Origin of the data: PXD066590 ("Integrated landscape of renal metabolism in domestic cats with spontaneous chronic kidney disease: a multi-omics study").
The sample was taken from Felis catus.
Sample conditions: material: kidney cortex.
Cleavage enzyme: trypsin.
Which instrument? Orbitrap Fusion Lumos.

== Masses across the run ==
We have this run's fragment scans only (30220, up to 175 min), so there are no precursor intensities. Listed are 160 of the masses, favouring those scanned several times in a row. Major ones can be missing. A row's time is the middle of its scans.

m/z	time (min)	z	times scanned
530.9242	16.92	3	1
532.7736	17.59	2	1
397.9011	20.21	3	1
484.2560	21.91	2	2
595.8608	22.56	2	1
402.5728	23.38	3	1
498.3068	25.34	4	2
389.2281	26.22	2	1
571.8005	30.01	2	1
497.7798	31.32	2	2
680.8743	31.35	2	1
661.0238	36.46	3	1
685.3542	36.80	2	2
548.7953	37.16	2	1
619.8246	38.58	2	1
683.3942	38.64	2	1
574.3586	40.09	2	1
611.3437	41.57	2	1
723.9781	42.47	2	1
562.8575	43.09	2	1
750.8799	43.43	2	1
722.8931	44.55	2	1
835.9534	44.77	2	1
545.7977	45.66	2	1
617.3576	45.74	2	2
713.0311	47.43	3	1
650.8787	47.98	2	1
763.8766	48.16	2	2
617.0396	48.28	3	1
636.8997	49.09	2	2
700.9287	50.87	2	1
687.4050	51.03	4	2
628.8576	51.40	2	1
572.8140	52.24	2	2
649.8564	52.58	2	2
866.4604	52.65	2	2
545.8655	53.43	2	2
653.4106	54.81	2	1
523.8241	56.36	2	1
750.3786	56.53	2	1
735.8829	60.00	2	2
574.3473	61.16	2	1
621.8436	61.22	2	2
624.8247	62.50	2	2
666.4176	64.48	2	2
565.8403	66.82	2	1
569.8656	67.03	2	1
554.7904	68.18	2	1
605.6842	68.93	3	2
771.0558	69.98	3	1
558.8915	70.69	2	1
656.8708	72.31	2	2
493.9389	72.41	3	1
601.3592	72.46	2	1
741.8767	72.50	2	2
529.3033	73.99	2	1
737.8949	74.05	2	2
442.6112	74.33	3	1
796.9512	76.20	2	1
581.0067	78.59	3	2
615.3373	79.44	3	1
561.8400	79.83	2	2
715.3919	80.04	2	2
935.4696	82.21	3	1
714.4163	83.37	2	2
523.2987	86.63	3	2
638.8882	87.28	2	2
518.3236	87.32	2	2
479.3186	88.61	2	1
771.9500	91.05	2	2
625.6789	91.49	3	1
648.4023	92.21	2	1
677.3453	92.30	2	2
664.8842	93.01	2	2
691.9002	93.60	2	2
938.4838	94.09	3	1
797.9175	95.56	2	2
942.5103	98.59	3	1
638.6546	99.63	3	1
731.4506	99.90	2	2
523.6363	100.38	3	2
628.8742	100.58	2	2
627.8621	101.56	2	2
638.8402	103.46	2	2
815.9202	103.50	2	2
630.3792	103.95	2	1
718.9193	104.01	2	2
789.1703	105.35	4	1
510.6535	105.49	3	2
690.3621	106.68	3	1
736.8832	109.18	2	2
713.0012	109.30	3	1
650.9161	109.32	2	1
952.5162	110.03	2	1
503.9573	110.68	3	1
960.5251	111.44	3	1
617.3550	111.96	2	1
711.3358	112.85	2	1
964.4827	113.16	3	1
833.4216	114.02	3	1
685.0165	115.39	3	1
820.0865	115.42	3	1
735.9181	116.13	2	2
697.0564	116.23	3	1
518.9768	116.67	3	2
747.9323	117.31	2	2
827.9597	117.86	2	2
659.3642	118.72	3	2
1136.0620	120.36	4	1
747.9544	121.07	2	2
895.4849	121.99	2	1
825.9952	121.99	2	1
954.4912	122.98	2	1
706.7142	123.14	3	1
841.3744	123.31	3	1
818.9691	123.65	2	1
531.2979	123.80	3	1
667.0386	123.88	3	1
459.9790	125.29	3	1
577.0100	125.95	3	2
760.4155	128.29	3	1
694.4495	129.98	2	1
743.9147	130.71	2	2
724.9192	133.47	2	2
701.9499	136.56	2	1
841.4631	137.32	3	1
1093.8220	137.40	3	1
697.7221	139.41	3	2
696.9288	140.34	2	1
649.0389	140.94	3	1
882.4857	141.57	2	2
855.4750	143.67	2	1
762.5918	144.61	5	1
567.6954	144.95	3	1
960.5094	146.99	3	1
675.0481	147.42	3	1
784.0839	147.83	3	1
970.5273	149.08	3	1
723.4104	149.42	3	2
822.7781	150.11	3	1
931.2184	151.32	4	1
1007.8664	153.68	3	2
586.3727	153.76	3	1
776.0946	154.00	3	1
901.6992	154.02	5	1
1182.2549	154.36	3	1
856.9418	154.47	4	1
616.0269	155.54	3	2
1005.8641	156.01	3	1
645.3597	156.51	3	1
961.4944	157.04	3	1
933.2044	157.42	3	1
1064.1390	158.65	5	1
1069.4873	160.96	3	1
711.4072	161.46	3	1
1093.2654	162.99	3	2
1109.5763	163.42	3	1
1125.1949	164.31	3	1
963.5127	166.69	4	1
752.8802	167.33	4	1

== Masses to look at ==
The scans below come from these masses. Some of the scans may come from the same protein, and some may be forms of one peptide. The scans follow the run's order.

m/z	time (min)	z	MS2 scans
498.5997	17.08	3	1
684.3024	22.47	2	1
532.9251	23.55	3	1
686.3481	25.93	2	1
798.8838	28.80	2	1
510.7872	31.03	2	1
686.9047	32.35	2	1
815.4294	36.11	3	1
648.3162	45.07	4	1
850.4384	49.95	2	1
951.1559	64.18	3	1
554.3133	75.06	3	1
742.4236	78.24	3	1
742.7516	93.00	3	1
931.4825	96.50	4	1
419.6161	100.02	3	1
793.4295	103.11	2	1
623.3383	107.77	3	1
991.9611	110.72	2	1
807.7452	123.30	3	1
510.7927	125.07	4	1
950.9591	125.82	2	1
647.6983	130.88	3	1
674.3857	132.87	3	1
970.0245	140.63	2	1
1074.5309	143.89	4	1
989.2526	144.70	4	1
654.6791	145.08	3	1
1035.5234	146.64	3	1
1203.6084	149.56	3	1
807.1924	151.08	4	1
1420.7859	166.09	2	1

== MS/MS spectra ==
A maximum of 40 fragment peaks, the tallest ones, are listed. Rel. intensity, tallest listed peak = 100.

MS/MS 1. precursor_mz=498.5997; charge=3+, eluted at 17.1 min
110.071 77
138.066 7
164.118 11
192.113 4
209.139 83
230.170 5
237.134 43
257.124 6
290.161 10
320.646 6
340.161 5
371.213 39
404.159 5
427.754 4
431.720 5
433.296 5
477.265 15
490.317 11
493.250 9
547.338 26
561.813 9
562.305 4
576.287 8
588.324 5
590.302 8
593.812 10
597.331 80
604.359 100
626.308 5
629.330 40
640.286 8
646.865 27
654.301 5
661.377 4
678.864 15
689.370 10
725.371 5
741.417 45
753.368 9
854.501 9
Possible sequences:
  HVAGQM[+15.9949]LHGGGGK[+229.1629] - almost certain, 99%
Peak identities: 433.296 [y2+], 490.317 [y3+], 547.338 [y4+], 604.359 [y5+], 741.417 [y6+], 371.213 [y6++], 854.501 [y7+], 427.754 [y7++], 593.812 [y10++], 629.330 [y11++], 678.864 [y12++], 237.134 [b2+], 493.250 [b5+], 640.286 [b6+], 320.646 [b6++], 753.368 [b7+], 561.813 [y10-CH4SO++], 597.331 [y11-CH4SO++], 646.865 [y12-CH4SO++], 290.161 [b3-H2O+], 576.287 [b6-CH4SO+], 689.370 [b7-CH4SO+], 209.139 [a2+], 725.371 [a7+], 477.265 [p-CH4SO+++], 257.124 [int AGQ], 404.159 [int AGQM[+15.9949]], 110.071 [immonium H], 230.170 [whole tag]

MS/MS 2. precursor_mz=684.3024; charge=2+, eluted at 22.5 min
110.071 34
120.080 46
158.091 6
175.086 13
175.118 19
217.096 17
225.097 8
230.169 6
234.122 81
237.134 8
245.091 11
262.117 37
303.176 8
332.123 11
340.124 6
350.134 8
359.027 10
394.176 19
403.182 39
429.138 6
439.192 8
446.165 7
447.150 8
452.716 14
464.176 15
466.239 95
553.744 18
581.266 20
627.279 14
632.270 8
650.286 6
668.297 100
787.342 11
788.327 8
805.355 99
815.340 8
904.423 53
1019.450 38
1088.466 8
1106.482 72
Possible sequences:
  NFSDVHSDYGAR - almost certain, 99%
Peak identities: 175.118 [y1+], 303.176 [y3+], 466.239 [y4+], 581.266 [y5+], 668.297 [y6+], 805.355 [y7+], 403.182 [y7++], 904.423 [y8+], 452.716 [y8++], 1019.450 [y9+], 1106.482 [y10+], 553.744 [y10++], 627.279 [y11++], 262.117 [b2+], 464.176 [b4+], 158.091 [y1-NH3+], 650.286 [y6-H2O+], 788.327 [y7-NH3+], 1088.466 [y10-H2O+], 245.091 [b2-NH3+], 332.123 [b3-NH3+], 446.165 [b4-H2O+], 447.150 [b4-NH3+], 234.122 [a2+], 225.097 [int HS], 237.134 [int VH], 340.124 [int HSD], 350.134 [int FSD], 439.192 [int SDVH], 110.071 [immonium H], 120.080 [immonium F]

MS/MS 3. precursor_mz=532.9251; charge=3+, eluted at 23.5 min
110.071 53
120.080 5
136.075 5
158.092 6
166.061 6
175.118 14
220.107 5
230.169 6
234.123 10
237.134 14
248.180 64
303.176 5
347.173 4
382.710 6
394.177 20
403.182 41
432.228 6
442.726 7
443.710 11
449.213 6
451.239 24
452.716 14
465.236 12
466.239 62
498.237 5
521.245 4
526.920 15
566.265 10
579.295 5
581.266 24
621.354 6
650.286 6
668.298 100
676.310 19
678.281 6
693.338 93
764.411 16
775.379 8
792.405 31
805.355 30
Compared with scan 2, this peptide measures about 229.16 Da heavier. Shared peaks include that scan's y1+, y3+, y4+, y5+, y6+, y7+, y7++ and y8++. Shifted by that mass: that scan's b4+ to 693.338.
Possible sequences:
  [+229.1629]-NFSDVHSDYGAR - almost certain, 99%
Peak identities: 175.118 [y1+], 303.176 [y3+], 466.239 [y4+], 581.266 [y5+], 668.298 [y6+], 805.355 [y7+], 403.182 [y7++], 452.716 [y8++], 693.338 [b4+], 792.405 [b5+], 465.236 [b6++], 566.265 [b8++], 676.310 [b10++], 158.092 [y1-NH3+], 449.213 [y4-NH3+], 650.286 [y6-H2O+], 394.177 [y7-H2O++], 443.710 [y8-H2O++], 775.379 [b5-NH3+], 764.411 [a5+], 526.920 [p-H2O+++], 237.134 [int VH], 110.071 [immonium H], 120.080 [immonium F], 136.075 [immonium Y], 230.169 [whole tag]

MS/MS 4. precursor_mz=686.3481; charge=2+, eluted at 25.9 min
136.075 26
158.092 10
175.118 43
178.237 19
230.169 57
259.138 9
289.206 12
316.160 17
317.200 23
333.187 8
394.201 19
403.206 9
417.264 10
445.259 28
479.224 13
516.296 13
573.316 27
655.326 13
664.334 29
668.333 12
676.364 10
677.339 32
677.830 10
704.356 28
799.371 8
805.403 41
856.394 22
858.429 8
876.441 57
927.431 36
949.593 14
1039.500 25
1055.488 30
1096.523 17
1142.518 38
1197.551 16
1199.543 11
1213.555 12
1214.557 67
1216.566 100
Possible sequences:
  [+229.1629]-SQAGMTAYGTR - almost certain, 99%
Peak identities: 175.118 [y1+], 333.187 [y3+], 668.333 [y6+], 799.371 [y7+], 856.394 [y8+], 927.431 [y9+], 1055.488 [y10+], 317.200 [b1+], 445.259 [b2+], 516.296 [b3+], 573.316 [b4+], 704.356 [b5+], 805.403 [b6+], 876.441 [b7+], 1039.500 [b8+], 1096.523 [b9+], 158.092 [y1-NH3+], 259.138 [y2-NH3+], 316.160 [y3-NH3+], 479.224 [y4-NH3+], 858.429 [b7-H2O+], 289.206 [a1+], 417.264 [a2+], 676.364 [a5+], 677.339 [p-H2O++], 677.830 [p-NH3++], 136.075 [immonium Y], 230.169 [whole tag]

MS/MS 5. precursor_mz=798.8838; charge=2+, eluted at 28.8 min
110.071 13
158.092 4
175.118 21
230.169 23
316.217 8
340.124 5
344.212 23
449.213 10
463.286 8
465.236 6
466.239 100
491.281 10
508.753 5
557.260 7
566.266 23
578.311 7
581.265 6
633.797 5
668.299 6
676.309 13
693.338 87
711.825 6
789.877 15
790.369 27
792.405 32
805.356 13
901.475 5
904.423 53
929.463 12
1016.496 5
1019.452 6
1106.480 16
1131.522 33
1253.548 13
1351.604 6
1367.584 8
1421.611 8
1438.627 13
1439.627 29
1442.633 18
Same neutral mass as scan 3, in a different charge state, but 5 min later. Recurring here: that scan's b6++, b8++, b10++, y1+, y4+, y5+, y6+ and y7+.
Possible sequences:
  [+229.1629]-NFSDVHSDYGAR - almost certain, 99%
Peak identities: 175.118 [y1+], 466.239 [y4+], 581.265 [y5+], 668.299 [y6+], 805.356 [y7+], 904.423 [y8+], 1019.452 [y9+], 1106.480 [y10+], 1253.548 [y11+], 344.212 [b1+], 491.281 [b2+], 578.311 [b3+], 693.338 [b4+], 792.405 [b5+], 929.463 [b6+], 465.236 [b6++], 1016.496 [b7+], 508.753 [b7++], 1131.522 [b8+], 566.266 [b8++], 1351.604 [b10+], 676.309 [b10++], 711.825 [b11++], 158.092 [y1-NH3+], 449.213 [y4-NH3+], 557.260 [b8-H2O++], 316.217 [a1+], 463.286 [a2+], 901.475 [a6+], 789.877 [p-H2O++], 790.369 [p-NH3++], 340.124 [int HSD], 110.071 [immonium H], 230.169 [whole tag]

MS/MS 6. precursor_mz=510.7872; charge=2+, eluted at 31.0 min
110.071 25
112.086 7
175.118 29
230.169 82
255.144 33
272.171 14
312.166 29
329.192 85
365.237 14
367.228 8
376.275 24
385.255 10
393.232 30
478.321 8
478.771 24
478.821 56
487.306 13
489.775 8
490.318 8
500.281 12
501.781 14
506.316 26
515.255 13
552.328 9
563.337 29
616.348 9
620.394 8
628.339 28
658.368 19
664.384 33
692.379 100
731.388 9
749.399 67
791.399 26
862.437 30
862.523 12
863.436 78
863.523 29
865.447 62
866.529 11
Possible sequences:
  [+229.1629]-YLGEGPR - almost certain, 99%
Peak identities: 175.118 [y1+], 272.171 [y2+], 329.192 [y3+], 515.255 [y5+], 628.339 [y6+], 393.232 [b1+], 506.316 [b2+], 563.337 [b3+], 692.379 [b4+], 749.399 [b5+], 255.144 [y2-NH3+], 312.166 [y3-NH3+], 731.388 [b5-H2O+], 365.237 [a1+], 478.321 [a2+], 664.384 [a4+], 501.781 [p-H2O++], 112.086 [immonium R-NH3], 230.169 [whole tag]

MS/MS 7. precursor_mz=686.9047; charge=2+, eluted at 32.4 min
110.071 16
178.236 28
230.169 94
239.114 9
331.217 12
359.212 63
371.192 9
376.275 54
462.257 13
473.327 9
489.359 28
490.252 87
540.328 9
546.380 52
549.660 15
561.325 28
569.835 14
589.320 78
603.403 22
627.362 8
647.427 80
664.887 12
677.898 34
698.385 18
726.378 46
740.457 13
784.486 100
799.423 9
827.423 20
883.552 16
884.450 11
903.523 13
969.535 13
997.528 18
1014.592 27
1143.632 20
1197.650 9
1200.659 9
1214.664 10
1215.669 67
Possible sequences:
  [+229.1629]-EMVHTGLK[+229.1629] - almost certain, 99%
Peak identities: 376.275 [y1+], 489.359 [y2+], 546.380 [y3+], 647.427 [y4+], 784.486 [y5+], 883.552 [y6+], 1014.592 [y7+], 359.212 [b1+], 490.252 [b2+], 589.320 [b3+], 726.378 [b4+], 827.423 [b5+], 884.450 [b6+], 997.528 [b7+], 331.217 [a1+], 462.257 [a2+], 561.325 [a3+], 698.385 [a4+], 969.535 [a7+], 677.898 [p-H2O++], 239.114 [int HT], 110.071 [immonium H], 230.169 [whole tag]

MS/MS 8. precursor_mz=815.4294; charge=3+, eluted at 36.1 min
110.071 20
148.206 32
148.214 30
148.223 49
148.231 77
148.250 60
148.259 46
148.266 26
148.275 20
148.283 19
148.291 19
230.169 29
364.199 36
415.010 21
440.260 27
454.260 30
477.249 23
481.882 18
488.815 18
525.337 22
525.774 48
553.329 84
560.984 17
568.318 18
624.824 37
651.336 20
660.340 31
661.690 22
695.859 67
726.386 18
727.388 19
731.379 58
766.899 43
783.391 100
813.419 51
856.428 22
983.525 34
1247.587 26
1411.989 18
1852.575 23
Possible sequences:
  [+229.1629]-RPEDEPPPTAAAAVSASGAPPAR - almost certain, 99%
Peak identities: 440.260 [y4+], 568.318 [y6+], 726.386 [y8+], 813.419 [y9+], 983.525 [y11+], 727.388 [b4+], 364.199 [b4++], 856.428 [b5+], 477.249 [b6++], 525.774 [b7++], 624.824 [b9++], 660.340 [b10++], 695.859 [b11++], 731.379 [b12++], 766.899 [b13++], 651.336 [b10-H2O++], 230.169 [whole tag]

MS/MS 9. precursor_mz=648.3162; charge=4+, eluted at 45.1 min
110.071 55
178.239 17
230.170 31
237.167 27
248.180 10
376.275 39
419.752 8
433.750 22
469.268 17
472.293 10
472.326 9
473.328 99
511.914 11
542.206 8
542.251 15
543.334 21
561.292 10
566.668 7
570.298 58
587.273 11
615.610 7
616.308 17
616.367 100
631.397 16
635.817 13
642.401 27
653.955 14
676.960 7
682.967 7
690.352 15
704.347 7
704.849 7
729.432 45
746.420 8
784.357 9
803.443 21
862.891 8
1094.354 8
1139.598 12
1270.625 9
Possible sequences:
  [+229.1629]-LEAVSHASDMHC[+57.0215]GYGDSAPK[+229.1629] - almost certain, 99%
Peak identities: 376.275 [y1+], 473.328 [y2+], 237.167 [y2++], 631.397 [y4+], 746.420 [y5+], 803.443 [y6+], 472.293 [b2+], 543.334 [b3+], 642.401 [b4+], 729.432 [b5+], 433.750 [b6++], 469.268 [b7++], 1139.598 [b9+], 570.298 [b9++], 1270.625 [b10+], 635.817 [b10++], 704.347 [b11++], 784.357 [b12++], 542.251 [b13+++], 615.610 [b15+++], 653.955 [b16+++], 682.967 [b17+++], 561.292 [b9-H2O++], 110.071 [immonium H], 230.170 [whole tag], 704.849 [b11++ isotope]

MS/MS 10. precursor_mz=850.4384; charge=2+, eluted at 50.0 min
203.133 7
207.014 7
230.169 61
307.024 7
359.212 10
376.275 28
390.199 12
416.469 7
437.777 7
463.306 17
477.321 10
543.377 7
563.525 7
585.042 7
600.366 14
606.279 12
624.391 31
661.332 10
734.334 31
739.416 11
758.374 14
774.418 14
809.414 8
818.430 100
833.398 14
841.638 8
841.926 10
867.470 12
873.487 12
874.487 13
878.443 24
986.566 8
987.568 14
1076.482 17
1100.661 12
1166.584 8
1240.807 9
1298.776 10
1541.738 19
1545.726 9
Possible sequences:
  [+229.1629]-C[+57.0215]SEQVQDFTK[+229.1629] - almost certain, 99%
Peak identities: 376.275 [y1+], 477.321 [y2+], 624.391 [y3+], 739.416 [y4+], 867.470 [y5+], 390.199 [b1+], 606.279 [b3+], 734.334 [b4+], 833.398 [b5+], 1076.482 [b7+], 841.926 [p-NH3++], 230.169 [whole tag]

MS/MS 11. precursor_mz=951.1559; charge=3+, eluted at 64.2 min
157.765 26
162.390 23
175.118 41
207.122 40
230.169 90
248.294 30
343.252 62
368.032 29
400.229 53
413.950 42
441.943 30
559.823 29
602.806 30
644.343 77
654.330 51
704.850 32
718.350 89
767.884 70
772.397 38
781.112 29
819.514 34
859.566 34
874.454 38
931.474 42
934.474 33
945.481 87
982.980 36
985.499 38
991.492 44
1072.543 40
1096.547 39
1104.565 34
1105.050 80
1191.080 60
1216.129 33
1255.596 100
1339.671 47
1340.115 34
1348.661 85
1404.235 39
Possible sequences:
  [+229.1629]-LEGDQVNSPHEVLVEYQERPQR - highly likely, 90%
Peak identities: 175.118 [y1+], 400.229 [y3+], 602.806 [y9++], 1104.565 [y18++], 343.252 [b1+], 644.343 [b4+], 772.397 [b5+], 985.499 [b7+], 1072.543 [b8+], 718.350 [b11++], 767.884 [b12++], 945.481 [p-NH3+++], 230.169 [whole tag]

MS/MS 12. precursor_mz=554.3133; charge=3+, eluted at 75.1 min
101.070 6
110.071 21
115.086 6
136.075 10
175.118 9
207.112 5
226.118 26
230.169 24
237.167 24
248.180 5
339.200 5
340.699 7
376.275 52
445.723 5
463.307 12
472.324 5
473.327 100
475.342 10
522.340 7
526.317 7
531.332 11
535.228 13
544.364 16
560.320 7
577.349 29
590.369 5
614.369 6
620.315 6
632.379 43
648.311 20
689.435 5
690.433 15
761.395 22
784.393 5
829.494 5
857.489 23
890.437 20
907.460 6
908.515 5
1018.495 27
Possible sequences:
  AYYHLLEQVAPK[+229.1629] - almost certain, 99%
Peak identities: 376.275 [y1+], 473.327 [y2+], 237.167 [y2++], 544.364 [y3+], 632.379 [y9++], 535.228 [b4+], 648.311 [b5+], 761.395 [b6+], 890.437 [b7+], 445.723 [b7++], 1018.495 [b8+], 207.112 [a2+], 620.315 [a5+], 101.070 [immonium Q], 110.071 [immonium H], 136.075 [immonium Y], 230.169 [whole tag]

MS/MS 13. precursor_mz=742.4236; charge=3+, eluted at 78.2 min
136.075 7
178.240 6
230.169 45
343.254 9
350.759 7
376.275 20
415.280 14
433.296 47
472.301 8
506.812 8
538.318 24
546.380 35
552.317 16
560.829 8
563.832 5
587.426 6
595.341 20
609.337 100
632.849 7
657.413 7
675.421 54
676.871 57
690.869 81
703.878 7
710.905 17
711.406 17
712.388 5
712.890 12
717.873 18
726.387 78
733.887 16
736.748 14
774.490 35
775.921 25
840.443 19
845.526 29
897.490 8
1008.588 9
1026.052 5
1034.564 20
Possible sequences:
  [+229.1629]-K[+229.1629]LENC[+57.0215]NYAVELGK[+229.1629] - about even, 50%
  [+229.1629]-K[+229.1629]IENC[+57.0215]NYAVELGK[+229.1629] - about even, 50%
The I/L forms fit the peaks equally well.
Peak identities under the best match: 376.275 [y1+], 433.296 [y2+], 546.380 [y3+], 675.421 [y4+], 774.490 [y5+], 845.526 [y6+], 1008.588 [y7+], 587.426 [b1+], 350.759 [b2++], 415.280 [b3++], 472.301 [b4++], 552.317 [b5++], 609.337 [b6++], 690.869 [b7++], 726.387 [b8++], 775.921 [b9++], 840.443 [b10++], 657.413 [y4-H2O+], 717.873 [b8-NH3++], 736.748 [p-NH3+++], 136.075 [immonium Y], 230.169 [whole tag]

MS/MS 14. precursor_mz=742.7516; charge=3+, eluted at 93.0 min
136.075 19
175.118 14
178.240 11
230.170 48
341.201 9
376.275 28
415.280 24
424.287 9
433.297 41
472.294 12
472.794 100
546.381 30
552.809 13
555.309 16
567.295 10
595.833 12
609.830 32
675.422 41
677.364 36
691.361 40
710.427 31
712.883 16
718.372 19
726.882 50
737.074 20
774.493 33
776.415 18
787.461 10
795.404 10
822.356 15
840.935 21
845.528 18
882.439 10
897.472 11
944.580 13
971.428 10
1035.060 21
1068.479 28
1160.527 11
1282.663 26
Possible sequences:
  [+229.1629]-K[+229.1629]LEN[+0.9840]C[+57.0215]NYAVELGK[+229.1629] - almost certain, 98%
Peak identities: 376.275 [y1+], 433.297 [y2+], 546.381 [y3+], 675.422 [y4+], 774.493 [y5+], 845.528 [y6+], 1282.663 [y9+], 415.280 [b3++], 944.580 [b4+], 472.794 [b4++], 552.809 [b5++], 609.830 [b6++], 691.361 [b7++], 726.882 [b8++], 776.415 [b9++], 840.935 [b10++], 897.472 [b11++], 718.372 [b8-NH3++], 737.074 [p-NH3+++], 136.075 [immonium Y], 230.170 [whole tag]

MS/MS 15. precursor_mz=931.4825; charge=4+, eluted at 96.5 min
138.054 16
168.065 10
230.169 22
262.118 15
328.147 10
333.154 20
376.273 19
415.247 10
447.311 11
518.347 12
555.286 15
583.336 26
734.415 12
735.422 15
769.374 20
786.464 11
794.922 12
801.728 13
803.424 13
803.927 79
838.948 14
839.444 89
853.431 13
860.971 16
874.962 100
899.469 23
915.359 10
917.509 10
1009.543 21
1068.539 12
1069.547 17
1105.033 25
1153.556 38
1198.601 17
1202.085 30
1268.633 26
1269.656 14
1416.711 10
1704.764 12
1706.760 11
Possible sequences:
  [+229.1629]-NAPAPSIEPLTPPPQYDEVHEK[+229.1629]PSDARPPD - highly likely, 90%
Peak identities: 328.147 [y3+], 555.286 [y5+], 853.431 [y13++], 1105.033 [y17++], 1153.556 [y18++], 769.374 [y18+++], 1202.085 [y19++], 801.728 [y19+++], 415.247 [b2+], 583.336 [b4+], 1009.543 [b8+], 230.169 [whole tag]

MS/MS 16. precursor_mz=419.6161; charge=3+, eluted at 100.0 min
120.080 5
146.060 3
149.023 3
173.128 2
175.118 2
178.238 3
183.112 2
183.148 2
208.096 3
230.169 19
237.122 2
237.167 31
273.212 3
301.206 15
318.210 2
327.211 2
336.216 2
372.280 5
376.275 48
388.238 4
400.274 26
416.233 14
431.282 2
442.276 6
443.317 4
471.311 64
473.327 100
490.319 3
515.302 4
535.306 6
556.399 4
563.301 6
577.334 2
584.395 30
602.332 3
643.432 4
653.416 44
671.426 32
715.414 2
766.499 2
Possible sequences:
  [+229.1629]-AVAISLPK[+229.1629] - almost certain, 99%
Peak identities: 376.275 [y1+], 473.327 [y2+], 237.167 [y2++], 301.206 [b1+], 400.274 [b2+], 471.311 [b3+], 584.395 [b4+], 671.426 [b5+], 653.416 [b5-H2O+], 766.499 [b6-H2O+], 273.212 [a1+], 372.280 [a2+], 443.317 [a3+], 556.399 [a4+], 643.432 [a5+], 230.169 [whole tag]

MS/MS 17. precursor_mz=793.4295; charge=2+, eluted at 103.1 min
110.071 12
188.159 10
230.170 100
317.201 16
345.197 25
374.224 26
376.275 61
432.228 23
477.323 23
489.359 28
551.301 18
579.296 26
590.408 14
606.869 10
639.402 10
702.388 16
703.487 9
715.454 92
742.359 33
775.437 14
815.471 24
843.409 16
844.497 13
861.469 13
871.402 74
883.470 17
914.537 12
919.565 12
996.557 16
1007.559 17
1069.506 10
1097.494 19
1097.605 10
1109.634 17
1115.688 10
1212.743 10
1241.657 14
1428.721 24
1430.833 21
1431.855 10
Possible sequences:
  [+229.1629]-DSFYEPELK[+229.1629] - almost certain, 99%
Peak identities: 376.275 [y1+], 489.359 [y2+], 715.454 [y4+], 844.497 [y5+], 1007.559 [y6+], 1241.657 [y8+], 345.197 [b1+], 432.228 [b2+], 579.296 [b3+], 742.359 [b4+], 871.402 [b5+], 1097.494 [b7+], 317.201 [a1+], 551.301 [a3+], 843.409 [a5+], 1069.506 [a7+], 230.170 [whole tag]

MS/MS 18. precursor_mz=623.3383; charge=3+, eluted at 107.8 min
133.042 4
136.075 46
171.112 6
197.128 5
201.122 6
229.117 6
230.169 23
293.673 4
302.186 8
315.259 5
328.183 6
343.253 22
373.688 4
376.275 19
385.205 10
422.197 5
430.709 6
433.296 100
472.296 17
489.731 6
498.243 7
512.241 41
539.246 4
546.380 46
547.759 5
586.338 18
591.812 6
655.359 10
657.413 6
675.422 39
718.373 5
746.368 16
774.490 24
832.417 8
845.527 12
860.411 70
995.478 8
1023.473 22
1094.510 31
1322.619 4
Possible sequences:
  [+229.1629]-LENC[+57.0215]NYAVELGK[+229.1629] - about even, 50%
  [+229.1629]-IENC[+57.0215]NYAVELGK[+229.1629] - about even, 50%
The I/L forms fit the peaks equally well.
Peak identities under the best match: 376.275 [y1+], 433.296 [y2+], 546.380 [y3+], 675.422 [y4+], 774.490 [y5+], 845.527 [y6+], 343.253 [b1+], 472.296 [b2+], 586.338 [b3+], 746.368 [b4+], 860.411 [b5+], 1023.473 [b6+], 1094.510 [b7+], 1322.619 [b9+], 657.413 [y4-H2O+], 315.259 [a1+], 718.373 [a4+], 832.417 [a5+], 995.478 [a6+], 171.112 [int AV], 201.122 [int VE-CO], 229.117 [int VE], 133.042 [immonium C(cam)], 136.075 [immonium Y], 230.169 [whole tag]

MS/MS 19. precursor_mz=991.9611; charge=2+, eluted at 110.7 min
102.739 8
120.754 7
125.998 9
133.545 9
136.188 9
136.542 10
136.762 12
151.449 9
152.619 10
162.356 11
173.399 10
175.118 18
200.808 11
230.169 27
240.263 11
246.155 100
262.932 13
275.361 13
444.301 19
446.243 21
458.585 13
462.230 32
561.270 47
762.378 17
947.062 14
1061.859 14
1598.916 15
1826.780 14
Possible sequences:
  [+229.1629]-SEDFGLNDDLADTDAR - highly likely, 90%
Peak identities: 175.118 [y1+], 246.155 [y2+], 462.230 [y4+], 446.243 [b2+], 561.270 [b3+], 230.169 [whole tag]

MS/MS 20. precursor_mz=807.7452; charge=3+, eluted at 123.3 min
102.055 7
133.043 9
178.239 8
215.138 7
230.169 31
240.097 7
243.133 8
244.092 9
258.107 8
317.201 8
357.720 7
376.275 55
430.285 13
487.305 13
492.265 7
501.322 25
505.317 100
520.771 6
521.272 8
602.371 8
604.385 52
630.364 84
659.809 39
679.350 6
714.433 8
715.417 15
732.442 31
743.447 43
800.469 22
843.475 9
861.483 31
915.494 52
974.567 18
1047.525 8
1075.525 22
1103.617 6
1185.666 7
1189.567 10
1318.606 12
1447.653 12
Possible sequences:
  [+229.1629]-SLAELGDC[+57.0215]NEELEQVEK[+229.1629] - almost certain, 99%
Peak identities: 376.275 [y1+], 505.317 [y2+], 604.385 [y3+], 732.442 [y4+], 861.483 [y5+], 974.567 [y6+], 1103.617 [y7+], 317.201 [b1+], 430.285 [b2+], 501.322 [b3+], 630.364 [b4+], 743.447 [b5+], 800.469 [b6+], 915.494 [b7+], 1075.525 [b8+], 1189.567 [b9+], 1318.606 [b10+], 1447.653 [b11+], 487.305 [y2-H2O+], 714.433 [y4-H2O+], 715.417 [y4-NH3+], 357.720 [y4-H2O++], 843.475 [y5-H2O+], 602.371 [a4+], 1047.525 [a8+], 215.138 [int EL-CO], 240.097 [int EQ-H2O], 243.133 [int EL], 244.092 [int NE], 258.107 [int EQ], 102.055 [immonium E], 133.043 [immonium C(cam)], 230.169 [whole tag]

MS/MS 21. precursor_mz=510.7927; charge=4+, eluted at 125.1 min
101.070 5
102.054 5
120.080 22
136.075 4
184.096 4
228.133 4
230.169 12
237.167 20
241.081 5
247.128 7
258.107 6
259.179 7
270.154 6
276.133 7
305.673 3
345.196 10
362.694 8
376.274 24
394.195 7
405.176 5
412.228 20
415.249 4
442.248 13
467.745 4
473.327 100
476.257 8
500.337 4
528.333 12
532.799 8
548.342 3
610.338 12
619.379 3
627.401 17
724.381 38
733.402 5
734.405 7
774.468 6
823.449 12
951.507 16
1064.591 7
Possible sequences:
  [+229.1629]-DPPANVQLFQEVPK[+229.1629] - almost certain, 99%
Peak identities: 376.274 [y1+], 473.327 [y2+], 237.167 [y2++], 415.249 [y5++], 345.196 [b1+], 442.248 [b2+], 610.338 [b4+], 724.381 [b5+], 823.449 [b6+], 951.507 [b7+], 1064.591 [b8+], 228.133 [int VQ], 258.107 [int QE], 276.133 [int FQ], 405.176 [int FQE], 101.070 [immonium Q], 102.054 [immonium E], 120.080 [immonium F], 230.169 [whole tag]

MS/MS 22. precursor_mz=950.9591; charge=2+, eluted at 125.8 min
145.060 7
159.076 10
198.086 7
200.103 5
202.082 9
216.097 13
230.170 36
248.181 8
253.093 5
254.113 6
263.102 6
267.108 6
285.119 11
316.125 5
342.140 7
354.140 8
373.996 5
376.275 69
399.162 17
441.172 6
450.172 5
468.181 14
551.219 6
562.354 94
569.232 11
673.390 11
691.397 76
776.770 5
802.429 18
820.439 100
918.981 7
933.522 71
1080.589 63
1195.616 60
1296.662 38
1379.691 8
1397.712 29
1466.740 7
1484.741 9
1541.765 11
Possible sequences:
  TGGSGGSTTDFLEEWK[+229.1629] - almost certain, 99%
Peak identities: 376.275 [y1+], 562.354 [y2+], 691.397 [y3+], 820.439 [y4+], 933.522 [y5+], 1080.589 [y6+], 1195.616 [y7+], 1296.662 [y8+], 1397.712 [y9+], 1484.741 [y10+], 1541.765 [y11+], 159.076 [b2+], 216.097 [b3+], 673.390 [y3-H2O+], 802.429 [y4-H2O+], 1379.691 [y9-H2O+], 1466.740 [y10-H2O+], 198.086 [b3-H2O+], 285.119 [b4-H2O+], 342.140 [b5-H2O+], 399.162 [b6-H2O+], 145.060 [int GS], 202.082 [int GGS], 263.102 [int DF], 230.170 [whole tag]

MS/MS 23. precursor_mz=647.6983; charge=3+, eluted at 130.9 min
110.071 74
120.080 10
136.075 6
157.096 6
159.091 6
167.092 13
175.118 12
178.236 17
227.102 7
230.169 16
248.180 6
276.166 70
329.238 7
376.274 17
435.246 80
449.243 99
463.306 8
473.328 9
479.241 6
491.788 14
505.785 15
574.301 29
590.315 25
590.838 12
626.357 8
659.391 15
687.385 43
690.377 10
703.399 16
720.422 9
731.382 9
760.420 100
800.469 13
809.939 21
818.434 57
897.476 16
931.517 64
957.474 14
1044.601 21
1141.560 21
Possible sequences:
  [+229.1629]-VTC[+57.0215]IGHIIGAVVTDTR - almost certain, 99%
Peak identities: 175.118 [y1+], 276.166 [y2+], 690.377 [y6+], 818.434 [y8+], 931.517 [y9+], 1044.601 [y10+], 329.238 [b1+], 590.315 [b3+], 703.399 [b4+], 760.420 [b5+], 897.476 [b6+], 449.243 [b6++], 505.785 [b7++], 590.838 [b9++], 626.357 [b10++], 110.071 [immonium H], 230.169 [whole tag]

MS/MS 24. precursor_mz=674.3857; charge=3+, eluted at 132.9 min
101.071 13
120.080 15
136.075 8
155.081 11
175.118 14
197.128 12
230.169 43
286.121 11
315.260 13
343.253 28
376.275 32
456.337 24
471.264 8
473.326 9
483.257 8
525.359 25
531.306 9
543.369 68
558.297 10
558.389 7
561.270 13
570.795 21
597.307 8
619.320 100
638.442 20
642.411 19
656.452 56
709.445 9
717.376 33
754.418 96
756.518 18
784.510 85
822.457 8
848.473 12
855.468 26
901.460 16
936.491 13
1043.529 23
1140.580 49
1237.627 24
Possible sequences:
  [+229.1629]-LISLQPPGMTPVSQAPR - almost certain, 99%
Peak identities: 175.118 [y1+], 471.264 [y4+], 558.297 [y5+], 754.418 [y7+], 855.468 [y8+], 1043.529 [y10+], 1140.580 [y11+], 570.795 [y11++], 1237.627 [y12+], 619.320 [y12++], 343.253 [b1+], 456.337 [b2+], 543.369 [b3+], 656.452 [b4+], 784.510 [b5+], 525.359 [b3-H2O+], 638.442 [b4-H2O+], 315.260 [a1+], 756.518 [a5+], 155.081 [int PG], 197.128 [int PV], 286.121 [int PGM], 483.257 [int PVSQA], 101.071 [immonium Q], 230.169 [whole tag]

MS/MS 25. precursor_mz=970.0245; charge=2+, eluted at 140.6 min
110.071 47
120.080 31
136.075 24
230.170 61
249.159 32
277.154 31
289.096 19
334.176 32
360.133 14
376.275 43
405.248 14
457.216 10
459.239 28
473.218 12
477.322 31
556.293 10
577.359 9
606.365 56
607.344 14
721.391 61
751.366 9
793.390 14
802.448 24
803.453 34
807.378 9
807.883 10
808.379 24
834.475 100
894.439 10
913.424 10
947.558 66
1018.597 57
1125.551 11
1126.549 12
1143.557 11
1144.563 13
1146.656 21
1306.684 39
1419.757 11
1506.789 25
Possible sequences:
  LYGVSLC[+57.0215]QAILDETK[+229.1629] - almost certain, 99%
Peak identities: 376.275 [y1+], 477.322 [y2+], 606.365 [y3+], 721.391 [y4+], 834.475 [y5+], 947.558 [y6+], 1018.597 [y7+], 1146.656 [y8+], 1306.684 [y9+], 1419.757 [y10+], 1506.789 [y11+], 277.154 [b2+], 334.176 [b3+], 793.390 [b7+], 249.159 [a2+], 289.096 [int C[+57.0215]Q], 360.133 [int C[+57.0215]QA], 473.218 [int LC[+57.0215]QA], 136.075 [immonium Y], 230.170 [whole tag]

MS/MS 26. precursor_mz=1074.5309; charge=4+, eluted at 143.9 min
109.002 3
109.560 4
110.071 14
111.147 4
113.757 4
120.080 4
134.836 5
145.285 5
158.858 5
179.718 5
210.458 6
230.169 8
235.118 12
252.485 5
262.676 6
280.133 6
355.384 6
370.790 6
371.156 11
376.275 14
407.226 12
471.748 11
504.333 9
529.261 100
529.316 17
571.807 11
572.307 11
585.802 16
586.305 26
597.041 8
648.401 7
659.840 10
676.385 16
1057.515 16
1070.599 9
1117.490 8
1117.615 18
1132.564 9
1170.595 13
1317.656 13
Possible sequences:
  [+229.1629]-AVEFHEDLFPDTAGC[+57.0215]IPASDPHAWWVGSNQQVQK[+229.1629] - highly likely, 90%
Peak identities: 376.275 [y1+], 504.333 [y2+], 1117.615 [y8+], 1132.564 [y18++], 529.316 [b3+], 676.385 [b4+], 407.226 [b5++], 471.748 [b6++], 1057.515 [b7+], 529.261 [b7++], 1170.595 [b8+], 585.802 [b8++], 1317.656 [b9+], 235.118 [int PH], 371.156 [int PASD], 110.071 [immonium H], 120.080 [immonium F], 230.169 [whole tag]

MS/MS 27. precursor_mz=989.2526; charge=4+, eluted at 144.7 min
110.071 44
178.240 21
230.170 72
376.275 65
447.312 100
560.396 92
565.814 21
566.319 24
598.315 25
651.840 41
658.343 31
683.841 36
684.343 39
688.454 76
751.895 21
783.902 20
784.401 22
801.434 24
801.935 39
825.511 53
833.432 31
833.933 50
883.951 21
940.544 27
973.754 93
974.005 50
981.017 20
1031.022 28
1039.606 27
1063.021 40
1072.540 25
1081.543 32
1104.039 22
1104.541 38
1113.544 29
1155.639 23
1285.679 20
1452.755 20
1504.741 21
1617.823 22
Possible sequences:
  [+229.1629]-M[+15.9949]MVDK[+229.1629]DGDVTVTNDGATILSMMDVDHQIAK[+229.1629] - more likely than not, 65%
  [+229.1629]-MM[+15.9949]VDK[+229.1629]DGDVTVTNDGATILSMMDVDHQIAK[+229.1629] - less likely, 25%
Too few site-determining ions to place the modification firmly.
Peak identities under the best match: 376.275 [y1+], 447.312 [y2+], 560.396 [y3+], 688.454 [y4+], 825.511 [y5+], 940.544 [y6+], 1039.606 [y7+], 1285.679 [y9+], 683.841 [b8++], 783.902 [b10++], 833.432 [b11++], 883.951 [b12++], 658.343 [b4-CH4SO+], 1104.039 [b17-H2O++], 1104.541 [b17-NH3++], 110.071 [immonium H], 230.170 [whole tag], 684.343 [b8++ isotope], 784.401 [b10++ isotope], 833.933 [b11++ isotope]

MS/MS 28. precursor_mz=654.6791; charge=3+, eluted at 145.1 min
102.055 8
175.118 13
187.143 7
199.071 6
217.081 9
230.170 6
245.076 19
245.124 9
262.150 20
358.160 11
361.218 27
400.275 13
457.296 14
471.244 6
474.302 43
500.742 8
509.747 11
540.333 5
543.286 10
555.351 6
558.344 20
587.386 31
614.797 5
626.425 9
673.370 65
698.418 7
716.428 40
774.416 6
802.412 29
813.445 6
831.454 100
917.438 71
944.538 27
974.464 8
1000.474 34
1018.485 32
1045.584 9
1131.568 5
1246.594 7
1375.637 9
Possible sequences:
  [+229.1629]-GLGTDEDTLDEILVSR - almost certain, 99%
Peak identities: 175.118 [y1+], 262.150 [y2+], 361.218 [y3+], 474.302 [y4+], 587.386 [y5+], 716.428 [y6+], 831.454 [y7+], 944.538 [y8+], 1045.584 [y9+], 400.275 [b2+], 457.296 [b3+], 558.344 [b4+], 673.370 [b5+], 802.412 [b6+], 917.438 [b7+], 1018.485 [b8+], 1131.568 [b9+], 1246.594 [b10+], 1375.637 [b11+], 245.124 [y2-NH3+], 698.418 [y6-H2O+], 813.445 [y7-H2O+], 540.333 [b4-H2O+], 1000.474 [b8-H2O+], 774.416 [a6+], 199.071 [int TD-H2O], 217.081 [int TD], 245.076 [int DE], 358.160 [int LDE], 471.244 [int LDEI], 102.055 [immonium E], 230.170 [whole tag]

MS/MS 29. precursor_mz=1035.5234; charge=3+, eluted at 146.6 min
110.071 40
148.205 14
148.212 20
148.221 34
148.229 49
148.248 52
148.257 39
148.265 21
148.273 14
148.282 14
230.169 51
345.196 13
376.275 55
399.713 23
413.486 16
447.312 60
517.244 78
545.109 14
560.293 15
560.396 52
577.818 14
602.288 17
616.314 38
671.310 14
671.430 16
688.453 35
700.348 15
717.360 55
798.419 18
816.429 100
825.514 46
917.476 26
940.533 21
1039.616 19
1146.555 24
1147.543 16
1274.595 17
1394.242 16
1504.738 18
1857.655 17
Possible sequences:
  [+229.1629]-DGDVTVTNDGATILSMMDVDHQIAK[+229.1629] - almost certain, 99%
Peak identities: 376.275 [y1+], 447.312 [y2+], 560.396 [y3+], 688.453 [y4+], 825.514 [y5+], 940.533 [y6+], 1039.616 [y7+], 577.818 [y8++], 345.196 [b1+], 517.244 [b3+], 616.314 [b4+], 717.360 [b5+], 816.429 [b6+], 917.476 [b7+], 1146.555 [b9+], 1274.595 [b11+], 671.430 [y4-NH3+], 700.348 [y10-NH3++], 798.419 [b6-H2O+], 110.071 [immonium H], 230.169 [whole tag]

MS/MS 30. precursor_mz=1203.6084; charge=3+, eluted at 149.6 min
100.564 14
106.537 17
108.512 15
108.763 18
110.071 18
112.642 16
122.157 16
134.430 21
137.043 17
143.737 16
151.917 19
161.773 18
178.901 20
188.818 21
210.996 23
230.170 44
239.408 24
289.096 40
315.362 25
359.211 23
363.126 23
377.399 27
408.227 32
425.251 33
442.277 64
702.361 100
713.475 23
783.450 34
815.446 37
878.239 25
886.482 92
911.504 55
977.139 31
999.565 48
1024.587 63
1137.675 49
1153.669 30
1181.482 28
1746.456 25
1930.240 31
Possible sequences:
  [+229.1629]-ETGANLAIC[+57.0215]QWGFDDEANHLLLQNNLPAVR - highly likely, 90%
Peak identities: 442.277 [y4+], 783.450 [y7+], 911.504 [y8+], 1024.587 [y9+], 1137.675 [y10+], 359.211 [b1+], 702.361 [b5+], 815.446 [b6+], 886.482 [b7+], 999.565 [b8+], 425.251 [y4-NH3+], 289.096 [int C[+57.0215]Q], 110.071 [immonium H], 230.170 [whole tag]

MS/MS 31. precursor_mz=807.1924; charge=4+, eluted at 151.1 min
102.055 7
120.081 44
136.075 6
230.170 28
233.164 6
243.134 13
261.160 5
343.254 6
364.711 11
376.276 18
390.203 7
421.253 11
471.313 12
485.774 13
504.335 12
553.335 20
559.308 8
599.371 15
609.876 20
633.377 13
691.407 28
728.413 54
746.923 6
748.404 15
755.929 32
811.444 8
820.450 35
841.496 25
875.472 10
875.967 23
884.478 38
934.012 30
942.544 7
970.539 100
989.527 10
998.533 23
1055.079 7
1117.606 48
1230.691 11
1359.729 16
Possible sequences:
  [+229.1629]-LQQELEFLEVQEEYIK[+229.1629]DEQK[+229.1629] - almost certain, 99%
Peak identities: 376.276 [y1+], 504.335 [y2+], 633.377 [y3+], 748.404 [y4+], 553.335 [y5++], 609.876 [y6++], 691.407 [y7++], 755.929 [y8++], 820.450 [y9++], 884.478 [y10++], 934.012 [y11++], 998.533 [y12++], 1055.079 [y13++], 343.254 [b1+], 471.313 [b2+], 599.371 [b3+], 728.413 [b4+], 841.496 [b5+], 970.539 [b6+], 1117.606 [b7+], 1230.691 [b8+], 1359.729 [b9+], 746.923 [y8-H2O++], 811.444 [y9-H2O++], 875.472 [y10-H2O++], 875.967 [y10-NH3++], 989.527 [y12-H2O++], 942.544 [a6+], 233.164 [int FL-CO], 243.134 [int EL], 261.160 [int FL], 390.203 [int LEF], 102.055 [immonium E], 120.081 [immonium F], 136.075 [immonium Y], 230.170 [whole tag]

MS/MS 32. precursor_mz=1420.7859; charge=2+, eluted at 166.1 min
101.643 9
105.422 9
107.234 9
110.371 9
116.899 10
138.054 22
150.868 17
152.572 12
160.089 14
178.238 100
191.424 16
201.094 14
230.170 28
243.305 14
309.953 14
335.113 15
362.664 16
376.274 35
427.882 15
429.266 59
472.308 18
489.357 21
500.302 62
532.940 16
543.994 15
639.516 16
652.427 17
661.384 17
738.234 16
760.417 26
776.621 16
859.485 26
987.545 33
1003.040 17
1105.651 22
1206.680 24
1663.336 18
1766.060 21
Possible sequences:
  [+229.1629]-AGAAPYVQAFDSLLTGPVAEYLK[+229.1629] isolated at M+1 - highly likely, 90%
Peak identities: 376.274 [y1+], 489.357 [y2+], 652.427 [y3+], 1105.651 [y8+], 1206.680 [y9+], 429.266 [b3+], 500.302 [b4+], 760.417 [b6+], 859.485 [b7+], 987.545 [b8+], 472.308 [a4+], 230.170 [whole tag]

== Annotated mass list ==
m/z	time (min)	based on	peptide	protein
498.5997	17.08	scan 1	HVAGQM[+15.9949]LHGGGGK[+229.1629]	CRAT
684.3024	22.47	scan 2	NFSDVHSDYGAR	CAT
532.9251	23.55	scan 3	[+229.1629]-NFSDVHSDYGAR	CAT
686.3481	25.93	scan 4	[+229.1629]-SQAGMTAYGTR	CNN3
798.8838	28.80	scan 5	[+229.1629]-NFSDVHSDYGAR	CAT
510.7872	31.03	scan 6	[+229.1629]-YLGEGPR	PSMC4
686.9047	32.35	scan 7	[+229.1629]-EMVHTGLK[+229.1629]	CAP1
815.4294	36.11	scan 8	[+229.1629]-RPEDEPPPTAAAAVSASGAPPAR	PAWR
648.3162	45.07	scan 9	[+229.1629]-LEAVSHASDMHC[+57.0215]GYGDSAPK[+229.1629]	CAP1
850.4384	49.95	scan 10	[+229.1629]-C[+57.0215]SEQVQDFTK[+229.1629]	C-X9-C motif containing 1 (A0ABI7XAB1)
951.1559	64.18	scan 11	[+229.1629]-LEGDQVNSPHEVLVEYQERPQR	UPP1
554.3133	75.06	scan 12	AYYHLLEQVAPK[+229.1629]	LCP1
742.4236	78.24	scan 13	[+229.1629]-K[+229.1629]LENC[+57.0215]NYAVELGK[+229.1629] (I or L uncertain)	LCP1
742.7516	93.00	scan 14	[+229.1629]-K[+229.1629]LEN[+0.9840]C[+57.0215]NYAVELGK[+229.1629]	LCP1
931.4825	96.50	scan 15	[+229.1629]-NAPAPSIEPLTPPPQYDEVHEK[+229.1629]PSDARPPD	TMEM51
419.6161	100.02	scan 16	[+229.1629]-AVAISLPK[+229.1629]	SERPINH1
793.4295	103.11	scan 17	[+229.1629]-DSFYEPELK[+229.1629]	XDH
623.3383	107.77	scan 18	[+229.1629]-LENC[+57.0215]NYAVELGK[+229.1629] (I or L uncertain)	LCP1
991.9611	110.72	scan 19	[+229.1629]-SEDFGLNDDLADTDAR	ANXA1
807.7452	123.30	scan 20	[+229.1629]-SLAELGDC[+57.0215]NEELEQVEK[+229.1629]	SPON1
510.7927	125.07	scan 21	[+229.1629]-DPPANVQLFQEVPK[+229.1629]	XDH
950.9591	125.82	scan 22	TGGSGGSTTDFLEEWK[+229.1629]	PAWR
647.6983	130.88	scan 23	[+229.1629]-VTC[+57.0215]IGHIIGAVVTDTR	XDH
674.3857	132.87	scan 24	[+229.1629]-LISLQPPGMTPVSQAPR	Coronin (A0ABI7WHQ9)
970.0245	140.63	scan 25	LYGVSLC[+57.0215]QAILDETK[+229.1629]	ANXA1
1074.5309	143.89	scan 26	[+229.1629]-AVEFHEDLFPDTAGC[+57.0215]IPASDPHAWWVGSNQQVQK[+229.1629]	Coronin (A0ABI7WHQ9)
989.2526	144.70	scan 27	[+229.1629]-M[+15.9949]MVDK[+229.1629]DGDVTVTNDGATILSMMDVDHQIAK[+229.1629] (site uncertain)	CCT5
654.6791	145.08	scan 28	[+229.1629]-GLGTDEDTLDEILVSR	ANXA1
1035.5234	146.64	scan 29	[+229.1629]-DGDVTVTNDGATILSMMDVDHQIAK[+229.1629]	CCT5
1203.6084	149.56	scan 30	[+229.1629]-ETGANLAIC[+57.0215]QWGFDDEANHLLLQNNLPAVR	CCT5
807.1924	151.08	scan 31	[+229.1629]-LQQELEFLEVQEEYIK[+229.1629]DEQK[+229.1629]	PSMC4
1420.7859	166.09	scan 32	[+229.1629]-AGAAPYVQAFDSLLTGPVAEYLK[+229.1629] isolated at M+1	CAP1

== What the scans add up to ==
- Scans 6 and 31: 2 peptides of AAA+ ATPase domain-containing protein (PSMC4, A0ABI8AID0). These scans cover residues 47-66 and 271-277 of its 450 residues.
- Scans 7, 9 and 32: 3 peptides of Adenylyl cyclase-associated protein (CAP1, A0ABI8AJ08). These scans cover residues 22-64 and 78-85 of its 479 residues.
- Scans 8 and 22: 2 peptides of Pro-apoptotic WT1 regulator (PAWR, A0ABI7X3Y7). These scans cover residues 8-23 and 105-127 of its 347 residues.
- Scans 12, 13, 14 and 18: 3 peptides of Lymphocyte cytosolic protein 1 (LCP1, A0ABI7ZKA3). These scans cover residues 422-433 and 580-592 of its 751 residues.
- Scans 17, 21 and 23: 3 peptides of Xanthine dehydrogenase/oxidase (XDH, Q9MYW6). These scans cover residues 551-564, 659-674 and 704-712 of its 1331 residues.
- Scans 19, 25 and 28: 3 peptides of Annexin (ANXA1, A0ABI7YAP7). These scans cover residues 148-163, 208-223 and 337-351 of its 364 residues.
- Scans 24 and 26: 2 peptides of Coronin (LOC101093982, A0ABI7WHQ9). These scans cover residues 349-382 and 852-868 of its 925 residues.
- Scans 27, 29 and 30: 3 peptides of T-complex protein 1 subunit epsilon (CCT5, A0ABI7YZ56). These scans cover residues 60-89 and 294-323 of its 541 residues.